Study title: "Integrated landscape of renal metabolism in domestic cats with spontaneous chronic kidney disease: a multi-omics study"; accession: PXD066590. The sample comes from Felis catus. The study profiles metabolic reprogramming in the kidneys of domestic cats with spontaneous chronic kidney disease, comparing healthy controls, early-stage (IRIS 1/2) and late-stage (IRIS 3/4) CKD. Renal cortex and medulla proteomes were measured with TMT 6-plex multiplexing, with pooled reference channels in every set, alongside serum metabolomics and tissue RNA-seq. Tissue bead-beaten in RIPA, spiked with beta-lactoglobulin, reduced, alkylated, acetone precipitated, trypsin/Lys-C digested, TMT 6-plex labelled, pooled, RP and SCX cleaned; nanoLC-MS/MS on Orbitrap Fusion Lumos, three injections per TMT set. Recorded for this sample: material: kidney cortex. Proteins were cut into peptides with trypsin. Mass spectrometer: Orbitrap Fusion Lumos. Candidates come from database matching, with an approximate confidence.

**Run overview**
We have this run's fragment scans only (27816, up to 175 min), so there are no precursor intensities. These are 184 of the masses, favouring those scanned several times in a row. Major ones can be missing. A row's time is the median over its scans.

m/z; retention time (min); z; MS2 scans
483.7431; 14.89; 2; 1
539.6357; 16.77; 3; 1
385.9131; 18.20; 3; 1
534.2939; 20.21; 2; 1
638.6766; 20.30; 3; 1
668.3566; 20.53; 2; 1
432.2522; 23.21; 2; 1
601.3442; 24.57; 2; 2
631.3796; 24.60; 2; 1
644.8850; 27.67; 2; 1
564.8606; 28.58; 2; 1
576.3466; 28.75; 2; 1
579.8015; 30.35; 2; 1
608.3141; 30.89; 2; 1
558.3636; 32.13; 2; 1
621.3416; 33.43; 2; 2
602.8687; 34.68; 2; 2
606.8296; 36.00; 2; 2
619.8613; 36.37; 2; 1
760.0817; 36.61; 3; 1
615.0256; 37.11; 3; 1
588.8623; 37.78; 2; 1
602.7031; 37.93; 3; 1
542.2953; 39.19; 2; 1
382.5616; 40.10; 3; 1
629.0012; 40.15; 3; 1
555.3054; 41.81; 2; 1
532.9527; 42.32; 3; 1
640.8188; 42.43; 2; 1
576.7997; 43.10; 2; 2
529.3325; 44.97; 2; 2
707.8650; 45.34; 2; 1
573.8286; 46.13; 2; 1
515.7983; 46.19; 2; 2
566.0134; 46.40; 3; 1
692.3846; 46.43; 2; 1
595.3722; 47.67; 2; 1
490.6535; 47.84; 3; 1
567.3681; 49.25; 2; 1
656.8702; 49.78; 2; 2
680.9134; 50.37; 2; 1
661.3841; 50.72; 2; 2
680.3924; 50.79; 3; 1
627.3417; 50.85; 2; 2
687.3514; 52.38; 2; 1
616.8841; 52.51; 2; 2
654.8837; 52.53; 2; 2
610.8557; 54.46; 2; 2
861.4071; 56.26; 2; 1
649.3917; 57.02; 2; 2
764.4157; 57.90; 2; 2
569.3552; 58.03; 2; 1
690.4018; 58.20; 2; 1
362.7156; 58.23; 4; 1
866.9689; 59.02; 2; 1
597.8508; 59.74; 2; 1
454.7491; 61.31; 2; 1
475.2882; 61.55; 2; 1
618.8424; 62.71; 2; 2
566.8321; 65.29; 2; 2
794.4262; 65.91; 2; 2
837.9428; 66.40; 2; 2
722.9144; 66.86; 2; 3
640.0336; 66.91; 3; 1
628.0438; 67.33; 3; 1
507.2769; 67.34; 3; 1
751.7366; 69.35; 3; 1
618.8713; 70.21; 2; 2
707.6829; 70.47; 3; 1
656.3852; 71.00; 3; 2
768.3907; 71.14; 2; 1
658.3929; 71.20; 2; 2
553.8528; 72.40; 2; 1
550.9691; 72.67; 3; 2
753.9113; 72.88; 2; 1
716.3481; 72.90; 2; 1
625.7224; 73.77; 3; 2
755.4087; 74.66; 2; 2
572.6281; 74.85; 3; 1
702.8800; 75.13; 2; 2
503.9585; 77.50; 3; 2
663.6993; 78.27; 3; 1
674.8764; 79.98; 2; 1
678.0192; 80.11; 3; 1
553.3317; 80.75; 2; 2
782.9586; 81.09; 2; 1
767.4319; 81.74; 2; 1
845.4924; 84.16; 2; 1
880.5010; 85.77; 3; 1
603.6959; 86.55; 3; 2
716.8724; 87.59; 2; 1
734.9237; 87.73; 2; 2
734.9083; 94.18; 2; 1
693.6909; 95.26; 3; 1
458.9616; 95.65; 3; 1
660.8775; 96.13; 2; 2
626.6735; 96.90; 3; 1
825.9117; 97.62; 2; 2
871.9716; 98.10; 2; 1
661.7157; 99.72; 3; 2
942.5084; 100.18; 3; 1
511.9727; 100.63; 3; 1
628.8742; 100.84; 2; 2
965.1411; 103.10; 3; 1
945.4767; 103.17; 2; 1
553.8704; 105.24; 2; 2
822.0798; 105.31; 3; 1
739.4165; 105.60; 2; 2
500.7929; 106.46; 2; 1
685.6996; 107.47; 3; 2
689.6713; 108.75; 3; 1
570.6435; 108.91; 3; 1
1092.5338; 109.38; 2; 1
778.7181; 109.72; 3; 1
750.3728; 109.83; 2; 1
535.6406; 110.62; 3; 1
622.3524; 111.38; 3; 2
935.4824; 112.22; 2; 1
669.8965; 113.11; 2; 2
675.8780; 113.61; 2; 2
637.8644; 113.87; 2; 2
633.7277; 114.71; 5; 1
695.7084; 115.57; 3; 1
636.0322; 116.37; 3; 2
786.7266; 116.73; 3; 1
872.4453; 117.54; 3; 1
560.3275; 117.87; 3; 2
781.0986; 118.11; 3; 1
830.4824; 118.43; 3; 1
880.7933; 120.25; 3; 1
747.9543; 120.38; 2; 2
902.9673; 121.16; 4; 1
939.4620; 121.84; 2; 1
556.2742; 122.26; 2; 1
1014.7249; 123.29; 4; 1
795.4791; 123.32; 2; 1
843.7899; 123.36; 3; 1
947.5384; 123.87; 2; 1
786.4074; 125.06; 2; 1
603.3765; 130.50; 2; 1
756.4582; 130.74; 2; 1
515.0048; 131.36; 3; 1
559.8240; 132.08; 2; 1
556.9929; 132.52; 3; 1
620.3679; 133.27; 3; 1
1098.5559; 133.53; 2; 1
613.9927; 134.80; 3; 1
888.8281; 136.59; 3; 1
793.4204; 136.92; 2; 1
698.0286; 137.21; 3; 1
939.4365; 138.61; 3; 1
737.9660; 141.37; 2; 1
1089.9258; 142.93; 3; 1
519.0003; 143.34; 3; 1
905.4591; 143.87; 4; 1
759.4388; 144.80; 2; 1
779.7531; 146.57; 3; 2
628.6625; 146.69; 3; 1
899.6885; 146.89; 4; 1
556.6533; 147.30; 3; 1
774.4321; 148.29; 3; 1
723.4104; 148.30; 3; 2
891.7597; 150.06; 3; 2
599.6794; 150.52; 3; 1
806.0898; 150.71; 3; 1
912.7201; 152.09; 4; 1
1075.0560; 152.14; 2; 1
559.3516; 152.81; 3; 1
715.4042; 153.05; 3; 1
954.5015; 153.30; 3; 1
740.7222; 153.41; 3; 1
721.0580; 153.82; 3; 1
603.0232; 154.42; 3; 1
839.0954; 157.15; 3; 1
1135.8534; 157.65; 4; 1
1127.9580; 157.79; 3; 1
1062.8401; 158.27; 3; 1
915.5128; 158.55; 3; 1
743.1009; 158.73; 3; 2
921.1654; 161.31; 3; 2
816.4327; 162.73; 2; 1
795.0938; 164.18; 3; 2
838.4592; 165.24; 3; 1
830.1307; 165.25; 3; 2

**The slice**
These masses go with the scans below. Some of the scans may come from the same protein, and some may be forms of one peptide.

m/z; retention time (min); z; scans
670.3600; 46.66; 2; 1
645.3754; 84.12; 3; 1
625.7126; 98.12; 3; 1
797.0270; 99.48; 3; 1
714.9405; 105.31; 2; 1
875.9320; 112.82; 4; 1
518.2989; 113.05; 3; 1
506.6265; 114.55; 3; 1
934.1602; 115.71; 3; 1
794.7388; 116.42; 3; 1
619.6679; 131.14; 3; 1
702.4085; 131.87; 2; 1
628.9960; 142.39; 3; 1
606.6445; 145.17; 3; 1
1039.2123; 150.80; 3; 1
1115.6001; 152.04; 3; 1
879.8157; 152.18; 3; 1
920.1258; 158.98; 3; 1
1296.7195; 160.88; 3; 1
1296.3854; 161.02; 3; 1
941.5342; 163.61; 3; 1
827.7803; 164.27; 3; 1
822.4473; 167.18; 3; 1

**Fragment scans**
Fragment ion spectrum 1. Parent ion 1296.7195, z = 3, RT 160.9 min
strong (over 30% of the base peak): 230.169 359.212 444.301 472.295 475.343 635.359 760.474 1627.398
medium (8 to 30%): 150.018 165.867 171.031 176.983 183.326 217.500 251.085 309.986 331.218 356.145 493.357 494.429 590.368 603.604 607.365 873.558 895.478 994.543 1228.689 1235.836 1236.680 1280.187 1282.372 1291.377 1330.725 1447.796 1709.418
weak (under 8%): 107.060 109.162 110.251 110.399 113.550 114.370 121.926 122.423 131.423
Peptide call: (+229.16)-EIYPYVIQELRPTLN(+0.98)ELGISTPEELGLDK(+229.16)V
Estimated confidence: more likely than not, 70%
Other candidates: (+229.16)-EIYPYVIQ(+0.98)ELRPTLNELGISTPEELGLDK(+229.16)V (less likely, 15%); something unlisted (less likely, 15%)
The peaks do not settle the modification site.
Source protein: Cytochrome c oxidase subunit 5A, mitochondrial (COX5A, A0ABI7ZZN3)
Identified fragments, assuming the first:
230.169	intact tag
331.218	a(1)
356.145	int PEE
359.212	b(1)
444.301	a(2)
472.295	b(2)
475.343	y(2)
590.368	y(3)
607.365	a(3)
635.359	b(3)
760.474	y(5)
873.558	y(6)
895.478	b(5)
994.543	b(6)
1228.689	y(9)
1236.680	b(19)++
1280.187	b(20)++
1330.725	b(21)++
1447.796	y(24)++
1627.398	y(27)++

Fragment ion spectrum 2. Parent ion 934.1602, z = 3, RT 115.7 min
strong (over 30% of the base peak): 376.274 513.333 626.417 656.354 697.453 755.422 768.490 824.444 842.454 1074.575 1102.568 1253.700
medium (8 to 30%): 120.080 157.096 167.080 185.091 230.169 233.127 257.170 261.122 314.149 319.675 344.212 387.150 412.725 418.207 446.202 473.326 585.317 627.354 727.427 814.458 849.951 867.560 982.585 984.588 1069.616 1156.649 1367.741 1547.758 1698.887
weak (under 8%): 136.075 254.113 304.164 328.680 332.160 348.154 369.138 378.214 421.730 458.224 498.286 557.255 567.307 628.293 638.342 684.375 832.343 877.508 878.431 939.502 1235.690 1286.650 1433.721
Peptide call: (+229.16)-GGPGSAVSPYPSFNPSSDVAALHK(+229.16)
Estimated confidence: almost certain, 99%
Source protein: Annexin (ANXA1, A0ABI7YAP7)
Identified fragments:
120.080	imm. F
136.075	imm. Y
157.096	int SP-CO
167.080	int SP-H2O
185.091	int SP
230.169	intact tag
233.127	int PY-CO
257.170	y(2)++
261.122	int PY
314.149	int PSF-H2O
332.160	int PSF
344.212	b(2)
348.154	int SPY
376.274	y(1)
387.150	int PSSD
446.202	int PSFN
498.286	b(4)
513.333	y(2)
557.255	int PSSDVA
567.307	b(5)-H2O
585.317	b(5)
626.417	y(3)
627.354	y(10)++
638.342	b(6)-H2O
656.354	b(6)
684.375	y(11)++
697.453	y(4)
727.427	a(7)
755.422	b(7)
768.490	y(5)
814.458	a(8)
824.444	b(8)-H2O
842.454	b(8)
849.951	y(14)++
867.560	y(6)
939.502	b(9)
982.585	y(7)
1069.616	y(8)
1074.575	a(10)
1102.568	b(10)
1156.649	y(9)
1235.690	y(10)-H2O
1253.700	y(10)
1286.650	b(12)
1367.741	y(11)
1433.721	b(13)
1547.758	b(14)
1698.887	y(14)

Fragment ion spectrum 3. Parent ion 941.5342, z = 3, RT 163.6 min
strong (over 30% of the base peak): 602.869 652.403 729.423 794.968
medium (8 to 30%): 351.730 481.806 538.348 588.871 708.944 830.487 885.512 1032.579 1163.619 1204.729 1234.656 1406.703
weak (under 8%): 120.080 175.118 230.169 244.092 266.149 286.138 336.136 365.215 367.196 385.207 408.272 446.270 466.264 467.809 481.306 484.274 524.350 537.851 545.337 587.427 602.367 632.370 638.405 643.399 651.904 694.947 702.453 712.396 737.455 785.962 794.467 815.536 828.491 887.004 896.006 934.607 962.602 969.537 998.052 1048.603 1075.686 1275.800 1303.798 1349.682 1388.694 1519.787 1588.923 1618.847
Peptide call: (+229.16)-K(+229.16)DLFLEVLGDAMFGVPSVTVAR
Estimated confidence: almost certain, 99%
Source protein: Carboxylic ester hydrolase (CES-K1, Q766D7)
Identified fragments:
120.080	imm. F
175.118	y(1)
230.169	intact tag
244.092	int GDA
286.138	int LGD
336.136	int MFG
351.730	b(2)++
365.215	y(7)++
385.207	int VLGD
408.272	b(3)++
446.270	y(4)
481.806	b(4)++
484.274	int PSVTV
538.348	b(5)++
545.337	y(5)
587.427	b(1)
602.869	b(6)++
632.370	y(6)
643.399	b(7)-H2O++
652.403	b(7)++
702.453	b(2)
708.944	b(8)++
712.396	y(7)-NH3
729.423	y(7)
737.455	b(9)++
785.962	b(10)-H2O++
794.968	b(10)++
815.536	b(3)
828.491	y(8)
830.487	b(11)++
885.512	y(9)
887.004	b(12)-H2O++
896.006	b(12)++
934.607	a(4)
962.602	b(4)
969.537	b(13)++
998.052	b(14)++
1032.579	y(10)
1075.686	b(5)
1163.619	y(11)
1204.729	b(6)
1234.656	y(12)
1275.800	a(7)
1303.798	b(7)
1349.682	y(13)
1388.694	y(14)-H2O
1406.703	y(14)
1519.787	y(15)
1588.923	b(10)
1618.847	y(16)

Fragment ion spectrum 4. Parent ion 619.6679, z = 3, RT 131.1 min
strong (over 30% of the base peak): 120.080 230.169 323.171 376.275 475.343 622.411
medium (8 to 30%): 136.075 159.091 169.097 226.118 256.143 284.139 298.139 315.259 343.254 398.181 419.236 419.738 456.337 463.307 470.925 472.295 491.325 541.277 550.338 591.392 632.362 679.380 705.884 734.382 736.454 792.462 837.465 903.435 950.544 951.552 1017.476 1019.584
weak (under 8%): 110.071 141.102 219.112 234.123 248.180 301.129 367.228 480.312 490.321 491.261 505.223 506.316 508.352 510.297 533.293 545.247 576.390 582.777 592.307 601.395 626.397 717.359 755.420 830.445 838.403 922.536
Peptide call: FAPPQPAEPWNFVK(+229.16)
Estimated confidence: almost certain, 99%
Source protein: Carboxylic ester hydrolase (CES-K1, Q766D7)
Identified fragments:
120.080	imm. F
159.091	imm. W
219.112	b(2)
230.169	intact tag
298.139	int PAE
323.171	int PPQ
376.275	y(1)
398.181	int PWN
475.343	y(2)
491.261	int PPQPA
510.297	y(6)++
541.277	b(5)
545.247	int PWNF
622.411	y(3)
736.454	y(4)
838.403	b(8)
922.536	y(5)
1019.584	y(6)

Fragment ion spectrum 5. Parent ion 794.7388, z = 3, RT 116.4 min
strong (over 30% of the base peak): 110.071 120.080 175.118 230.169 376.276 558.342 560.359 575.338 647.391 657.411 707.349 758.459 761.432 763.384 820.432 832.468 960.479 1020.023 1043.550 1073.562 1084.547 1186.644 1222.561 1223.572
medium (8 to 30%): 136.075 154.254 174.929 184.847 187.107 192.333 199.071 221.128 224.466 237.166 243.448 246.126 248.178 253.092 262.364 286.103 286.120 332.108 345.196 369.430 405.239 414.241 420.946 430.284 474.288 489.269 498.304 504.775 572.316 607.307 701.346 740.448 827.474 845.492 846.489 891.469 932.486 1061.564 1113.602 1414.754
Peptide call: (+229.16)-LSGAVTSESVSDEAITQTMAR
Estimated confidence: almost certain, 99%
Source protein: Threonine synthase-like 2 (THNSL2, A0ABI7W0C8)
Identified fragments:
175.118	y(1)
230.169	intact tag
332.108	int SDE
430.284	b(2)
558.342	b(4)
657.411	b(5)
707.349	y(6)
740.448	b(6)-H2O
758.459	b(6)
820.432	y(7)
827.474	b(7)-H2O
845.492	b(7)
846.489	b(7) iso1
891.469	y(8)
1043.550	b(9)-H2O
1061.564	b(9)
1222.561	y(11)

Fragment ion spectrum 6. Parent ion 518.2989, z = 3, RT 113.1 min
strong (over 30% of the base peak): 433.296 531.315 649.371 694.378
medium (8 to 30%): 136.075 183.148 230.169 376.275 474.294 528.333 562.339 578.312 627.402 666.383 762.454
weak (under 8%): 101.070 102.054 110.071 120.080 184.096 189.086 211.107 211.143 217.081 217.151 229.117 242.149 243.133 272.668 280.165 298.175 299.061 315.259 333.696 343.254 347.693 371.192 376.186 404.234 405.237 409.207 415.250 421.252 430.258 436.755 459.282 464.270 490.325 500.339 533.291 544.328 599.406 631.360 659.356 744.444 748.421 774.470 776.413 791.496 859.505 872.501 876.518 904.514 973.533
Peptide call: (+229.16)-LMGYPLSEGK(+229.16)
Estimated confidence: almost certain, 99%
Source protein: Carboxylic ester hydrolase (CES-K1, Q766D7)
Identified fragments:
102.054	imm. E
136.075	imm. Y
183.148	int PL-CO
189.086	int SE-CO
211.143	int PL
217.081	int SE
217.151	y(2)++
230.169	intact tag
272.668	y(3)-H2O++
280.165	int PLS-H2O
298.175	int PLS
315.259	a(1)
343.254	b(1)
376.275	y(1)
421.252	y(6)-H2O++
430.258	y(6)++
433.296	y(2)
474.294	b(2)
531.315	b(3)
544.328	y(3)-H2O
562.339	y(3)
631.360	y(4)-H2O
649.371	y(4)
666.383	a(4)
694.378	b(4)
744.444	y(5)-H2O
762.454	y(5)
859.505	y(6)
876.518	a(6)
904.514	b(6)
973.533	b(7)-H2O

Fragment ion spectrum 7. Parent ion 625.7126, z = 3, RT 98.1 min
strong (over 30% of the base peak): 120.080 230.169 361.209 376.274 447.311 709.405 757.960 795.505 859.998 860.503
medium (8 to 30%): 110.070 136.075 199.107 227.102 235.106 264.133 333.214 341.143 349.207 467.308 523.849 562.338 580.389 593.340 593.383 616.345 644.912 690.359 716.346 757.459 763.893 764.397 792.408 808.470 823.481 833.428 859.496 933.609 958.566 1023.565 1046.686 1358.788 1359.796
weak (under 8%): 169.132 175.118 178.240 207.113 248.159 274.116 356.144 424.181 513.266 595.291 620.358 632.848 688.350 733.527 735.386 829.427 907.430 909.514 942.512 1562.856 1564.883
Peptide call: (+229.16)-MPEEILAEK(+229.16)K(+229.16)
Estimated confidence: almost certain, 99%
Source protein: Carboxylic ester hydrolase (CES-K1, Q766D7)
Identified fragments:
230.169	intact tag
333.214	a(1)
356.144	int PEE
361.209	b(1)
376.274	y(1)
467.308	y(4)++
523.849	y(5)++
580.389	y(6)++
644.912	y(7)++
688.350	a(4)
716.346	b(4)
733.527	y(2)
757.960	y(9)++
829.427	b(5)
933.609	y(4)
942.512	b(6)
1046.686	y(5)

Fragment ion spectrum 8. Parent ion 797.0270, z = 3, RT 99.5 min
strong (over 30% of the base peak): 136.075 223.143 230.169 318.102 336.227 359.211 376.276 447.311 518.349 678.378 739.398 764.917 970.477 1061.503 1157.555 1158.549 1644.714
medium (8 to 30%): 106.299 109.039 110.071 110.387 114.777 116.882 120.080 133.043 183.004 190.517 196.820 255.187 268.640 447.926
Peptide call: (+229.16)-EPPWC(+57.02)DGSTC(+57.02)YEC(+57.02)AAK(+229.16)
Estimated confidence: highly likely, 90%
Source protein: Ankyrin repeat and FYVE domain containing 1 (ANKFY1, A0ABI7XGR6)
Identified fragments:
133.043	imm. C(cam)
136.075	imm. Y
230.169	intact tag
359.211	b(1)
376.276	y(1)
447.311	y(2)
518.349	y(3)
678.378	y(4)
739.398	b(4)
970.477	y(6)

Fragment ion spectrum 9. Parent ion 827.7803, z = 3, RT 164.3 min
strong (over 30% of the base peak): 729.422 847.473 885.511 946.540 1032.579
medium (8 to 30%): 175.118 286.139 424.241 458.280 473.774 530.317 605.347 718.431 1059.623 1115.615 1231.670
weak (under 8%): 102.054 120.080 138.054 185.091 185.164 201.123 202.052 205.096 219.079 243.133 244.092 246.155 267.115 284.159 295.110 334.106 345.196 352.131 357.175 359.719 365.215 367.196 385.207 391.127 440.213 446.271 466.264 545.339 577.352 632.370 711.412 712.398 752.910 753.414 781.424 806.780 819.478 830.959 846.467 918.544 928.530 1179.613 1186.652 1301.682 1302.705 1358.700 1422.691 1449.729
Compared with scan 3, the neutral mass is about 341.26 Da lighter. The peaks in common include scan 3's y(1), y(4), y(5), y(6), y(7), y(7)++, y(9) and y(10).
Peptide call: (+229.16)-DLFLEVLGDAM(+15.99)FGVPSVTVAR
Estimated confidence: almost certain, 99%
Source protein: Carboxylic ester hydrolase (CES-K1, Q766D7)
Identified fragments:
102.054	imm. E
120.080	imm. F
175.118	y(1)
185.091	int PS
201.123	int VT
205.096	int FG
219.079	int AM(+15.99)
243.133	int LE
244.092	int GDA
246.155	y(2)
267.115	int M(+15.99)F-CO
284.159	int VPS
286.139	int LGD
295.110	int M(+15.99)F
334.106	int DAM(+15.99)
345.196	b(1)
352.131	int M(+15.99)FG
357.175	int LGDA
365.215	y(7)++
385.207	int VLGD
391.127	int GDAM(+15.99)
446.271	y(4)
458.280	b(2)
545.339	y(5)
577.352	a(3)
605.347	b(3)
632.370	y(6)
711.412	y(7)-H2O
712.398	y(7)-NH3
718.431	b(4)
729.422	y(7)
819.478	a(5)
847.473	b(5)
885.511	y(9)
918.544	a(6)
928.530	b(6)-H2O
946.540	b(6)
1032.579	y(10)
1059.623	b(7)
1115.615	y(11)-CH4SO
1179.613	y(11)
1186.652	y(12)-CH4SO
1231.670	b(9)
1301.682	y(13)-CH4SO
1302.705	b(10)
1358.700	y(14)-CH4SO
1422.691	y(14)

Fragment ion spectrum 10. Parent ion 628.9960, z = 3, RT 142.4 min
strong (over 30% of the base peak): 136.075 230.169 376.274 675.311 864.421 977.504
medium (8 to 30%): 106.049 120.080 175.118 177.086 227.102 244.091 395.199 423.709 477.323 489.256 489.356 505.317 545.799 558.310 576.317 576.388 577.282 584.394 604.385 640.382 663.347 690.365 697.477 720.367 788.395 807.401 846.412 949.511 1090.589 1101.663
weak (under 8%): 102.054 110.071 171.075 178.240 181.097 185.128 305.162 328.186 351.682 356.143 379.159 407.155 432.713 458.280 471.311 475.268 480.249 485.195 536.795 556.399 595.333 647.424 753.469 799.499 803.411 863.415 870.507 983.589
Peptide call: (+229.16)-SASTSGSGILVDAGYLAS
Estimated confidence: almost certain, 99%
Source protein: Carbonyl reductase [NADPH] 2-like (A0ABI7Y459)
Identified fragments:
106.049	y(1)
136.075	imm. Y
177.086	y(2)
230.169	intact tag
244.091	int DAG
328.186	int LVD
407.155	int DAGY
475.268	b(3)
558.310	b(4)-H2O
576.317	b(4)
663.347	b(5)
720.367	b(6)
807.401	b(7)
846.412	b(8)-H2O
864.421	b(8)
949.511	a(9)
977.504	b(9)
1090.589	b(10)

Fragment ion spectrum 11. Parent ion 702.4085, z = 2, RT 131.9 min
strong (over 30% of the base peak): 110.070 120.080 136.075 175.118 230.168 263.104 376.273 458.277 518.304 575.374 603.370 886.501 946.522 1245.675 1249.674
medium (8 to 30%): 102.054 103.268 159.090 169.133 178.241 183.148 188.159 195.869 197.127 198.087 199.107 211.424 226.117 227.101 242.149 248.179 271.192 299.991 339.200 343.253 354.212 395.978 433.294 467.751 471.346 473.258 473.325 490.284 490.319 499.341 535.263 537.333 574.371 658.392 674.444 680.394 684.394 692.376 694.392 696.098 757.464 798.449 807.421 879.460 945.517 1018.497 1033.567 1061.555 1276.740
Peptide call: (+229.16)-LDTVVEFPVR
Estimated confidence: almost certain, 99%
Source protein: Ubiquitin carboxyl-terminal hydrolase (USP4, A0ABI7ZS86)
Identified fragments:
102.054	imm. E
120.080	imm. F
175.118	y(1)
230.168	intact tag
343.253	b(1)
354.212	y(3)-NH3
458.277	b(2)
518.304	y(4)
658.392	b(4)
757.464	b(5)
886.501	b(6)
946.522	y(8)
1033.567	b(7)
1061.555	y(9)

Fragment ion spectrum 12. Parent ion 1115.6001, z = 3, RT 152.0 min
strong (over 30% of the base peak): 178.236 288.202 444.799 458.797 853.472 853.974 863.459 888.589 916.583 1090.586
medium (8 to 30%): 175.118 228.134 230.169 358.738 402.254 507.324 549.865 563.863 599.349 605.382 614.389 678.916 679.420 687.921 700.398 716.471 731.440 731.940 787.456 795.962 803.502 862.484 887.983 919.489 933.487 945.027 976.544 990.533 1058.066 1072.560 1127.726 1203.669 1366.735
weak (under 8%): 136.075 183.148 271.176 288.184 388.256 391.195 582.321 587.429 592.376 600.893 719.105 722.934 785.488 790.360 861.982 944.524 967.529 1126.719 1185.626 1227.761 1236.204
Peptide call: (+229.16)-K(+229.16)ESIPLTFSEDC(+57.02)LYLNIYTPVDLR
Estimated confidence: almost certain, 99%
Source protein: Carboxylic ester hydrolase (CES-K1, Q766D7)
Identified fragments:
136.075	imm. Y
175.118	y(1)
228.134	int LN
230.169	intact tag
271.176	y(2)-NH3
288.202	y(2)
358.738	b(2)++
391.195	int YLN
402.254	b(3)++
458.797	b(4)++
507.324	b(5)++
563.863	b(6)++
582.321	y(5)-NH3
587.429	b(1)
599.349	y(5)
605.382	b(7)-H2O++
614.389	b(7)++
678.916	b(8)-H2O++
679.420	b(8)-H2O++ iso1
687.921	b(8)++
700.398	y(6)
716.471	b(2)
731.440	b(9)++
731.940	b(9)++ iso1
785.488	b(3)-H2O
795.962	b(10)++
803.502	b(3)
853.472	b(11)++
853.974	b(11)++ iso1
863.459	y(7)
888.589	a(4)
916.583	b(4)
933.487	b(12)++
976.544	y(8)
1090.586	y(9)
1126.719	b(6)
1127.726	b(6) iso1
1203.669	y(10)
1227.761	b(7)
1366.735	y(11)

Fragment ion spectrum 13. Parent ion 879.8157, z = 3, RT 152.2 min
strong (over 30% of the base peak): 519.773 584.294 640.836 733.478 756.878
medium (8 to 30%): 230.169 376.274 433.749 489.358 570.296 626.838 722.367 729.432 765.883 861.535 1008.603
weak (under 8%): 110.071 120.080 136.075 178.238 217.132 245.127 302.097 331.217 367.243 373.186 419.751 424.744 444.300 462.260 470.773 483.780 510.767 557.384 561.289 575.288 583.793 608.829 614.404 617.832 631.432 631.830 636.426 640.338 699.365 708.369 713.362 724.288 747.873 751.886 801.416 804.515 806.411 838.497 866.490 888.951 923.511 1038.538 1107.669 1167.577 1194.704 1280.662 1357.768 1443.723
Peptide call: (+229.16)-TLIGDHGDELYSVFGAPFLK(+229.16)
Estimated confidence: almost certain, 99%
Source protein: Carboxylic ester hydrolase (CES-K1, Q766D7)
Identified fragments:
110.071	imm. H
120.080	imm. F
136.075	imm. Y
217.132	int PF-CO
230.169	intact tag
245.127	int PF
302.097	int GDE
331.217	b(1)
367.243	y(4)++
373.186	int FGAP
376.274	y(1)
424.744	b(6)-H2O++
433.749	b(6)++
444.300	b(2)
462.260	b(7)++
489.358	y(2)
510.767	b(8)-H2O++
519.773	b(8)++
557.384	b(3)
575.288	b(9)-H2O++
584.294	b(9)++
614.404	b(4)
631.830	b(10)-H2O++
636.426	y(3)
640.836	b(10)++
713.362	b(11)-H2O++
722.367	b(11)++
729.432	b(5)
733.478	y(4)
756.878	b(12)-H2O++
765.883	b(12)++
804.515	y(5)
806.411	b(13)-H2O++
838.497	a(6)
861.535	y(6)
866.490	b(6)
888.951	b(14)++
923.511	b(7)
1008.603	y(7)
1038.538	b(8)
1107.669	y(8)
1167.577	b(9)
1194.704	y(9)
1280.662	b(10)
1357.768	y(10)
1443.723	b(11)

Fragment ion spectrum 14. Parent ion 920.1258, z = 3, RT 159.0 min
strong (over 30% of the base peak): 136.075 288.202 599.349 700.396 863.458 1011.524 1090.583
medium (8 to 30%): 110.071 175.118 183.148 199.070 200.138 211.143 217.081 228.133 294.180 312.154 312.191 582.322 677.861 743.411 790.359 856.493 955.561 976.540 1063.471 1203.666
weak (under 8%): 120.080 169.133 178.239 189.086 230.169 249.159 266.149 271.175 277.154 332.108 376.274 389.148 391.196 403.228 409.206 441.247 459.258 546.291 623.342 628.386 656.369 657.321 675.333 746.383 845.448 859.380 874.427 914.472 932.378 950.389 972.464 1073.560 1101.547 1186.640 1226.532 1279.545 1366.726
Compared with scan 12, this peptide measures about 586.42 Da lighter. Recurring here: that scan's y(2), y(5), y(6), y(7), y(8), y(9), y(10) and y(11). Moved by the same mass: scan 12's b(3) to 217.081 (b(2) here).
Peptide call: ESIPLTFSEDC(+57.02)LYLNIYTPVDLR
Estimated confidence: almost certain, 99%
Source protein: Carboxylic ester hydrolase (CES-K1, Q766D7)
Identified fragments:
120.080	imm. F
136.075	imm. Y
175.118	y(1)
183.148	int IP-CO
189.086	a(2)
199.070	b(2)-H2O
200.138	int LN-CO
211.143	int IP
217.081	b(2)
228.133	int LN
249.159	int LY-CO
271.175	y(2)-NH3
277.154	int LY
288.202	y(2)
294.180	int PLT-H2O
312.154	b(3)-H2O
312.191	int PLT
332.108	int SED
389.148	int DC(+57.02)L
391.196	int YLN
403.228	y(3)
409.206	b(4)-H2O
459.258	int PLTF
546.291	int PLTFS
582.322	y(5)-NH3
599.349	y(5)
623.342	b(6)-H2O
675.333	int PLTFSE
700.396	y(6)
845.448	y(7)-H2O
863.458	y(7)
976.540	y(8)
1073.560	y(9)-NH3
1090.583	y(9)
1186.640	y(10)-NH3
1203.666	y(10)
1279.545	b(11)
1366.726	y(11)

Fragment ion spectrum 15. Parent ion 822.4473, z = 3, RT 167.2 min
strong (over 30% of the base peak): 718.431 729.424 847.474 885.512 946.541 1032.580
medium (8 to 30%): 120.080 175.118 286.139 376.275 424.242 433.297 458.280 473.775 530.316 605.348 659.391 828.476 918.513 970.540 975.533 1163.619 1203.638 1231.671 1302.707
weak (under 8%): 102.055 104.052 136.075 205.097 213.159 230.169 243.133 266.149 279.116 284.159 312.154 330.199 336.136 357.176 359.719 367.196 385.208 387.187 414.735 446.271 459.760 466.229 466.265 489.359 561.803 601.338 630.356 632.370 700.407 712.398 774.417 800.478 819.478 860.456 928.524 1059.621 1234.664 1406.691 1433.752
Relative to scan 9, this peptide measures about 16.00 Da lighter. The peaks in common include that scan's b(9), b(10), y(1), y(4), y(6), y(7), y(9) and y(10). Shifted by that mass: scan 9's y(11) to 1163.619.
Peptide call: (+229.16)-DLFLEVLGDAMFGVPSVTVAR
Estimated confidence: almost certain, 99%
Source protein: Carboxylic ester hydrolase (CES-K1, Q766D7)
Identified fragments:
102.055	imm. E
104.052	imm. M
120.080	imm. F
175.118	y(1)
205.097	int FG
213.159	int VL
230.169	intact tag
243.133	int LE
266.149	int VPS-H2O
279.116	int MF
284.159	int VPS
286.139	int LGD
336.136	int MFG
357.176	int LGDA
385.208	int VLGD
446.271	y(4)
458.280	b(2)
605.348	b(3)
632.370	y(6)
712.398	y(7)-NH3
718.431	b(4)
729.424	y(7)
819.478	a(5)
847.474	b(5)
885.512	y(9)
928.524	b(6)-H2O
946.541	b(6)
1032.580	y(10)
1059.621	b(7)
1163.619	y(11)
1231.671	b(9)
1234.664	y(12)
1302.707	b(10)
1433.752	b(11)

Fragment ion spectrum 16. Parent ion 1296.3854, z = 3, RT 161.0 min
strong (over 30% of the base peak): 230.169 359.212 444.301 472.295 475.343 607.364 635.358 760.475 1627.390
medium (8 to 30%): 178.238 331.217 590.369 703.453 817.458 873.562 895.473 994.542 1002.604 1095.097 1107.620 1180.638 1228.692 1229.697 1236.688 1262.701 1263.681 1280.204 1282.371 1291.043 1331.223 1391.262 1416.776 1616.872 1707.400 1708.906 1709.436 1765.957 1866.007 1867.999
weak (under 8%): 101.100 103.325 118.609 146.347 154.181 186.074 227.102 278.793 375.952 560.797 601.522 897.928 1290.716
Peptide call: (+229.16)-EIYPYVIQELRPTLNELGISTPEELGLDK(+229.16)V
Estimated confidence: almost certain, 99%
Source protein: Cytochrome c oxidase subunit 5A, mitochondrial (COX5A, A0ABI7ZZN3)
Identified fragments:
227.102	int PE
230.169	intact tag
331.217	a(1)
359.212	b(1)
444.301	a(2)
472.295	b(2)
475.343	y(2)
590.369	y(3)
607.364	a(3)
635.358	b(3)
703.453	y(4)
760.475	y(5)
817.458	b(11)++
873.562	y(6)
895.473	b(5)
994.542	b(6)
1002.604	y(7)
1107.620	b(7)
1228.692	y(9)
1229.697	y(9) iso1
1290.716	precursor-NH3+++
1291.043	precursor-NH3+++ iso1
1416.776	y(11)
1616.872	b(11)-NH3

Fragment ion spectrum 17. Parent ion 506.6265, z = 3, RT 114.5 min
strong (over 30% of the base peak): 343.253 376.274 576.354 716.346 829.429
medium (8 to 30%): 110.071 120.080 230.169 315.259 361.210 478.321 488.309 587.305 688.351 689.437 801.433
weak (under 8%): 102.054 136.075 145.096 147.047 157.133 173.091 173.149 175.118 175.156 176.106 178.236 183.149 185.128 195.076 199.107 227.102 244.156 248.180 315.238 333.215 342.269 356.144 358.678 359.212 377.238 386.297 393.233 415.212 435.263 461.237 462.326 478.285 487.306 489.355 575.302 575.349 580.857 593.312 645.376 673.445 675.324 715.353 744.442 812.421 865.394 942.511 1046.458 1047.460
Compared with scan 7, this peptide measures about 357.26 Da lighter. Shared peaks include that scan's b(1), b(4), b(5), b(6) and y(1). Moved by the same mass: scan 7's y(4) to 576.354 (y(3) here), y(5) to 689.437 (y(4) here).
Peptide call: (+229.16)-MPEEILAEK(+229.16)
Estimated confidence: almost certain, 99%
Source protein: Carboxylic ester hydrolase (CES-K1, Q766D7)
Identified fragments:
102.054	imm. E
157.133	int LA-CO
185.128	int LA
199.107	int PE-CO
227.102	int PE
230.169	intact tag
244.156	y(2)-H2O++
333.215	a(1)
356.144	int PEE
361.210	b(1)
376.274	y(1)
487.306	y(2)-H2O
576.354	y(3)
587.305	b(3)
688.351	a(4)
689.437	y(4)
716.346	b(4)
801.433	a(5)
829.429	b(5)
942.511	b(6)

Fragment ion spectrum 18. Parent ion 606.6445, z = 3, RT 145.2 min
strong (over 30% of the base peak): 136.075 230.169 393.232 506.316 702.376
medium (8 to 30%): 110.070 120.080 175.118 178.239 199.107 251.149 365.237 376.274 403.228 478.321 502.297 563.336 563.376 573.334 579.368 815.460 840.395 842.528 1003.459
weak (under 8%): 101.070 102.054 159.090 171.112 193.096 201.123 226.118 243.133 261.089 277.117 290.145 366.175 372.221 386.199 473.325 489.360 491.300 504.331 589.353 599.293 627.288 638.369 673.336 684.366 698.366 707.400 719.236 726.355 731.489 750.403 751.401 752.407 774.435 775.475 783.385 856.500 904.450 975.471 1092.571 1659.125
Peptide call: unidentified

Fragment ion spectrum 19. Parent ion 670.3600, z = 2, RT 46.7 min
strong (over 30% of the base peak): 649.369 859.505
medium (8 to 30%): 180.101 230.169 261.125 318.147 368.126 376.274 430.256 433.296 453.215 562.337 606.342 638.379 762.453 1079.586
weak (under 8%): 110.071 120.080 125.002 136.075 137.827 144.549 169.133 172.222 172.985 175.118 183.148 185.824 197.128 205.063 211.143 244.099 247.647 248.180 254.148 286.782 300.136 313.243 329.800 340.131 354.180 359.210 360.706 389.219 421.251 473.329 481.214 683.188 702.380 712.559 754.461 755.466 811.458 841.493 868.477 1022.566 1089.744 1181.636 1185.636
Compared with scan 6, the neutral mass is about 213.17 Da lighter. Recurring here: scan 6's y(1), y(2), y(3), y(4), y(5), y(6) and y(6)++. Shifted by that mass: scan 6's b(2) to 261.125, b(3) to 318.147, b(4) to 481.214.
Peptide call: LM(+15.99)GYPLSEGK(+229.16)
Estimated confidence: almost certain, 99%
Source protein: Carboxylic ester hydrolase (CES-K1, Q766D7)
Identified fragments:
136.075	imm. Y
183.148	int PL-CO
197.128	b(2)-CH4SO
205.063	int M(+15.99)G
211.143	int PL
230.169	intact tag
254.148	b(3)-CH4SO
261.125	b(2)
300.136	b(3)-H2O
318.147	b(3)
368.126	int M(+15.99)GY
376.274	y(1)
421.251	y(6)-H2O++
430.256	y(6)++
433.296	y(2)
453.215	a(4)
481.214	b(4)
562.337	y(3)
649.369	y(4)
762.453	y(5)
841.493	y(6)-H2O
859.505	y(6)
1022.566	y(7)
1079.586	y(8)

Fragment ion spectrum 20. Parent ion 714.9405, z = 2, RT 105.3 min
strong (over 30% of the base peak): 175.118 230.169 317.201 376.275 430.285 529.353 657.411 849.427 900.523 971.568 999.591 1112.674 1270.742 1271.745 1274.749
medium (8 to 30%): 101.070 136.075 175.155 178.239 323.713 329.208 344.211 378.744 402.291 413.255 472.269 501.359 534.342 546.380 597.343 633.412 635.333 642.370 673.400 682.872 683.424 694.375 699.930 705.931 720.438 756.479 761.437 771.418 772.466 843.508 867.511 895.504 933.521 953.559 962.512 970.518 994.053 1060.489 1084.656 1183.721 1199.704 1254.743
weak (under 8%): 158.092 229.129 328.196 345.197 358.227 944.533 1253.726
Peptide call: (+229.16)-SLVQVSQIVAR
Estimated confidence: almost certain, 99%
Source protein: Carbonyl reductase [NADPH] 2-like (A0ABI7Y459)
Identified fragments:
101.070	imm. Q
158.092	y(1)-NH3
175.118	y(1)
229.129	y(2)-NH3
230.169	intact tag
317.201	b(1)
328.196	y(3)-NH3
402.291	a(2)
430.285	b(2)
501.359	a(3)
529.353	b(3)
657.411	b(4)
673.400	y(6)
705.931	precursor-H2O++
756.479	b(5)
772.466	y(7)
843.508	b(6)
900.523	y(8)
953.559	b(7)-H2O
971.568	b(7)
999.591	y(9)
1084.656	b(8)
1112.674	y(10)
1183.721	b(9)

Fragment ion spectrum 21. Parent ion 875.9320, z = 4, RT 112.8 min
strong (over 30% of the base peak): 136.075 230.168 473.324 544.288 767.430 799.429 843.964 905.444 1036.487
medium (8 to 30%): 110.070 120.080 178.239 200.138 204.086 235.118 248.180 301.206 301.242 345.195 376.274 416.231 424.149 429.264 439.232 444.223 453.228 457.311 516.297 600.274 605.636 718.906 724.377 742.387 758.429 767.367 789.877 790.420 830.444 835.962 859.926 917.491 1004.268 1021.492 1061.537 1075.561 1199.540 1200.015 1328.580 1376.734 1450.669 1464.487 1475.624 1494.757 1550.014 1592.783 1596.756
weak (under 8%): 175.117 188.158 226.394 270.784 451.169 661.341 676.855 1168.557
Peptide call: (+229.16)-DAGAPTYMYEFQYHPSFSSDM(+15.99)K(+229.16)PK(+229.16)
Estimated confidence: highly likely, 90%
Source protein: Carboxylic ester hydrolase (CES-K1, Q766D7)
Identified fragments:
110.070	imm. H
120.080	imm. F
136.075	imm. Y
230.168	intact tag
345.195	b(1)
376.274	y(1)
416.231	b(2)
424.149	int MYE
473.324	y(2)
516.297	a(4)
544.288	b(4)
724.377	b(6)-H2O
742.387	b(6)
767.430	y(10)-CH4SO++
789.877	y(23)++++
790.420	y(10)-H2O++
799.429	y(10)++
859.926	precursor-CH4SO++++
905.444	b(7)
1036.487	b(8)
1199.540	b(9)
1328.580	b(10)

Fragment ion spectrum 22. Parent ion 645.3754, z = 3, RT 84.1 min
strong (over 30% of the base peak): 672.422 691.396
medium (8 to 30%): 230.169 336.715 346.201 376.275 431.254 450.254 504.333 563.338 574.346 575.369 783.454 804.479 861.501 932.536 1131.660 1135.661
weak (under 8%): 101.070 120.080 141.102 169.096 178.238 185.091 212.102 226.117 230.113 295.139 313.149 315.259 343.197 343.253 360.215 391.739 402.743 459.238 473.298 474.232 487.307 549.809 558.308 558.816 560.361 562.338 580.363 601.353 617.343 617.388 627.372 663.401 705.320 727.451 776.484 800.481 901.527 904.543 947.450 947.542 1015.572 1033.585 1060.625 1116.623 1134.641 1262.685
Peptide call: (+229.16)-GYLQIGATTQPAQK(+229.16)
Estimated confidence: almost certain, 99%
Source protein: Carboxylic ester hydrolase (CES-K1, Q766D7)
Identified fragments:
101.070	imm. Q
141.102	int PA-CO
169.096	int PA
212.102	int TQ-H2O
226.117	int QP
230.113	int TQ
230.169	intact tag
336.715	y(4)++
343.197	int IGAT
376.275	y(1)
450.254	b(2)
487.307	y(2)-NH3
504.333	y(2)
563.338	b(3)
575.369	y(3)
663.401	a(4)
672.422	y(4)
691.396	b(4)
776.484	a(5)
783.454	y(5)-NH3
800.481	y(5)
804.479	b(5)
861.501	b(6)
901.527	y(6)
904.543	a(7)
932.536	b(7)
1015.572	b(8)-H2O
1033.585	b(8)
1116.623	b(9)-H2O
1134.641	b(9)
1262.685	b(10)

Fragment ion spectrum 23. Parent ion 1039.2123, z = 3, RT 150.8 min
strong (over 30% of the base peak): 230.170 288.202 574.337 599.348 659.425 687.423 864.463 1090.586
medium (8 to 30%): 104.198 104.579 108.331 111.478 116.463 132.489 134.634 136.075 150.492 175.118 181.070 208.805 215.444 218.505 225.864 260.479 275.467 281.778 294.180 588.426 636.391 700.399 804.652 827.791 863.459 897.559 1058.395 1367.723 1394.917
Compared with scan 12, the neutral mass is about 229.16 Da lighter. Shared peaks include that scan's y(1), y(2), y(5), y(6), y(7) and y(9). Moved by the same mass: scan 12's b(3) to 574.337, b(4) to 687.423, b(6) to 897.559.
Peptide call: (+229.16)-KESIPLTFSEDC(+57.02)LYLNIYTPVDLR
Estimated confidence: more likely than not, 80%
Other candidates: K(+229.16)ESIPLTFSEDC(+57.02)LYLNIYTPVDLR (less likely, 5%)
The peaks do not settle the modification site.
Source protein: Carboxylic ester hydrolase (CES-K1, Q766D7)
Identified fragments, assuming the first:
136.075	imm. Y
175.118	y(1)
230.170	intact tag
288.202	y(2)
574.337	b(3)
599.348	y(5)
659.425	a(4)
687.423	b(4)
700.399	y(6)
863.459	y(7)
897.559	b(6)
1090.586	y(9)

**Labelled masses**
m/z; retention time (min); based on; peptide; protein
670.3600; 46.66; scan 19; LM(+15.99)GYPLSEGK(+229.16); CES-K1
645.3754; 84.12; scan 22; (+229.16)-GYLQIGATTQPAQK(+229.16); CES-K1
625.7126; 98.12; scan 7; (+229.16)-MPEEILAEK(+229.16)K(+229.16); CES-K1
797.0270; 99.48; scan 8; (+229.16)-EPPWC(+57.02)DGSTC(+57.02)YEC(+57.02)AAK(+229.16); ANKFY1
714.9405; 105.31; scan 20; (+229.16)-SLVQVSQIVAR; Carbonyl reductase [NADPH] 2-like (A0ABI7Y459)
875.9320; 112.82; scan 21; (+229.16)-DAGAPTYMYEFQYHPSFSSDM(+15.99)K(+229.16)PK(+229.16); CES-K1
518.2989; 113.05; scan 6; (+229.16)-LMGYPLSEGK(+229.16); CES-K1
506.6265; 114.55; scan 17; (+229.16)-MPEEILAEK(+229.16); CES-K1
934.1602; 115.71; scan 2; (+229.16)-GGPGSAVSPYPSFNPSSDVAALHK(+229.16); ANXA1
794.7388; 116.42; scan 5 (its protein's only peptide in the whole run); (+229.16)-LSGAVTSESVSDEAITQTMAR; THNSL2 (rests on one peptide)
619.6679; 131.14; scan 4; FAPPQPAEPWNFVK(+229.16); CES-K1
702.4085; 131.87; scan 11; (+229.16)-LDTVVEFPVR; USP4
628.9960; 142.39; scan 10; (+229.16)-SASTSGSGILVDAGYLAS; Carbonyl reductase [NADPH] 2-like (A0ABI7Y459)
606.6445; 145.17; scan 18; unassigned; -
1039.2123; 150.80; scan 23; (+229.16)-KESIPLTFSEDC(+57.02)LYLNIYTPVDLR (site uncertain); CES-K1
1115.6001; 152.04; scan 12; (+229.16)-K(+229.16)ESIPLTFSEDC(+57.02)LYLNIYTPVDLR; CES-K1
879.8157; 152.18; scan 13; (+229.16)-TLIGDHGDELYSVFGAPFLK(+229.16); CES-K1
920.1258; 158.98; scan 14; ESIPLTFSEDC(+57.02)LYLNIYTPVDLR; CES-K1
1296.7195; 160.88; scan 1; (+229.16)-EIYPYVIQELRPTLN(+0.98)ELGISTPEELGLDK(+229.16)V (site uncertain); COX5A
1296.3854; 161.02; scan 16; (+229.16)-EIYPYVIQELRPTLNELGISTPEELGLDK(+229.16)V; COX5A
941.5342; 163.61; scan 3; (+229.16)-K(+229.16)DLFLEVLGDAMFGVPSVTVAR; CES-K1
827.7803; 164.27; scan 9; (+229.16)-DLFLEVLGDAM(+15.99)FGVPSVTVAR; CES-K1
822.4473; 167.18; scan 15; (+229.16)-DLFLEVLGDAMFGVPSVTVAR; CES-K1

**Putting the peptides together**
- Scans 3, 4, 6, 7, 9, 12, 13, 14, 15, 17, 19, 21, 22 and 23: 11 peptides of Carboxylic ester hydrolase (CES-K1, Q766D7). These scans cover residues 66-79, 106-129, 331-340, 362-371, 413-434, 438-481 and 524-537 of its 566 residues.
- Scans 10 and 20: 2 peptides of Carbonyl reductase [NADPH] 2-like (A0ABI7Y459). These scans cover residues 180-190 and 297-314 of its 314 residues.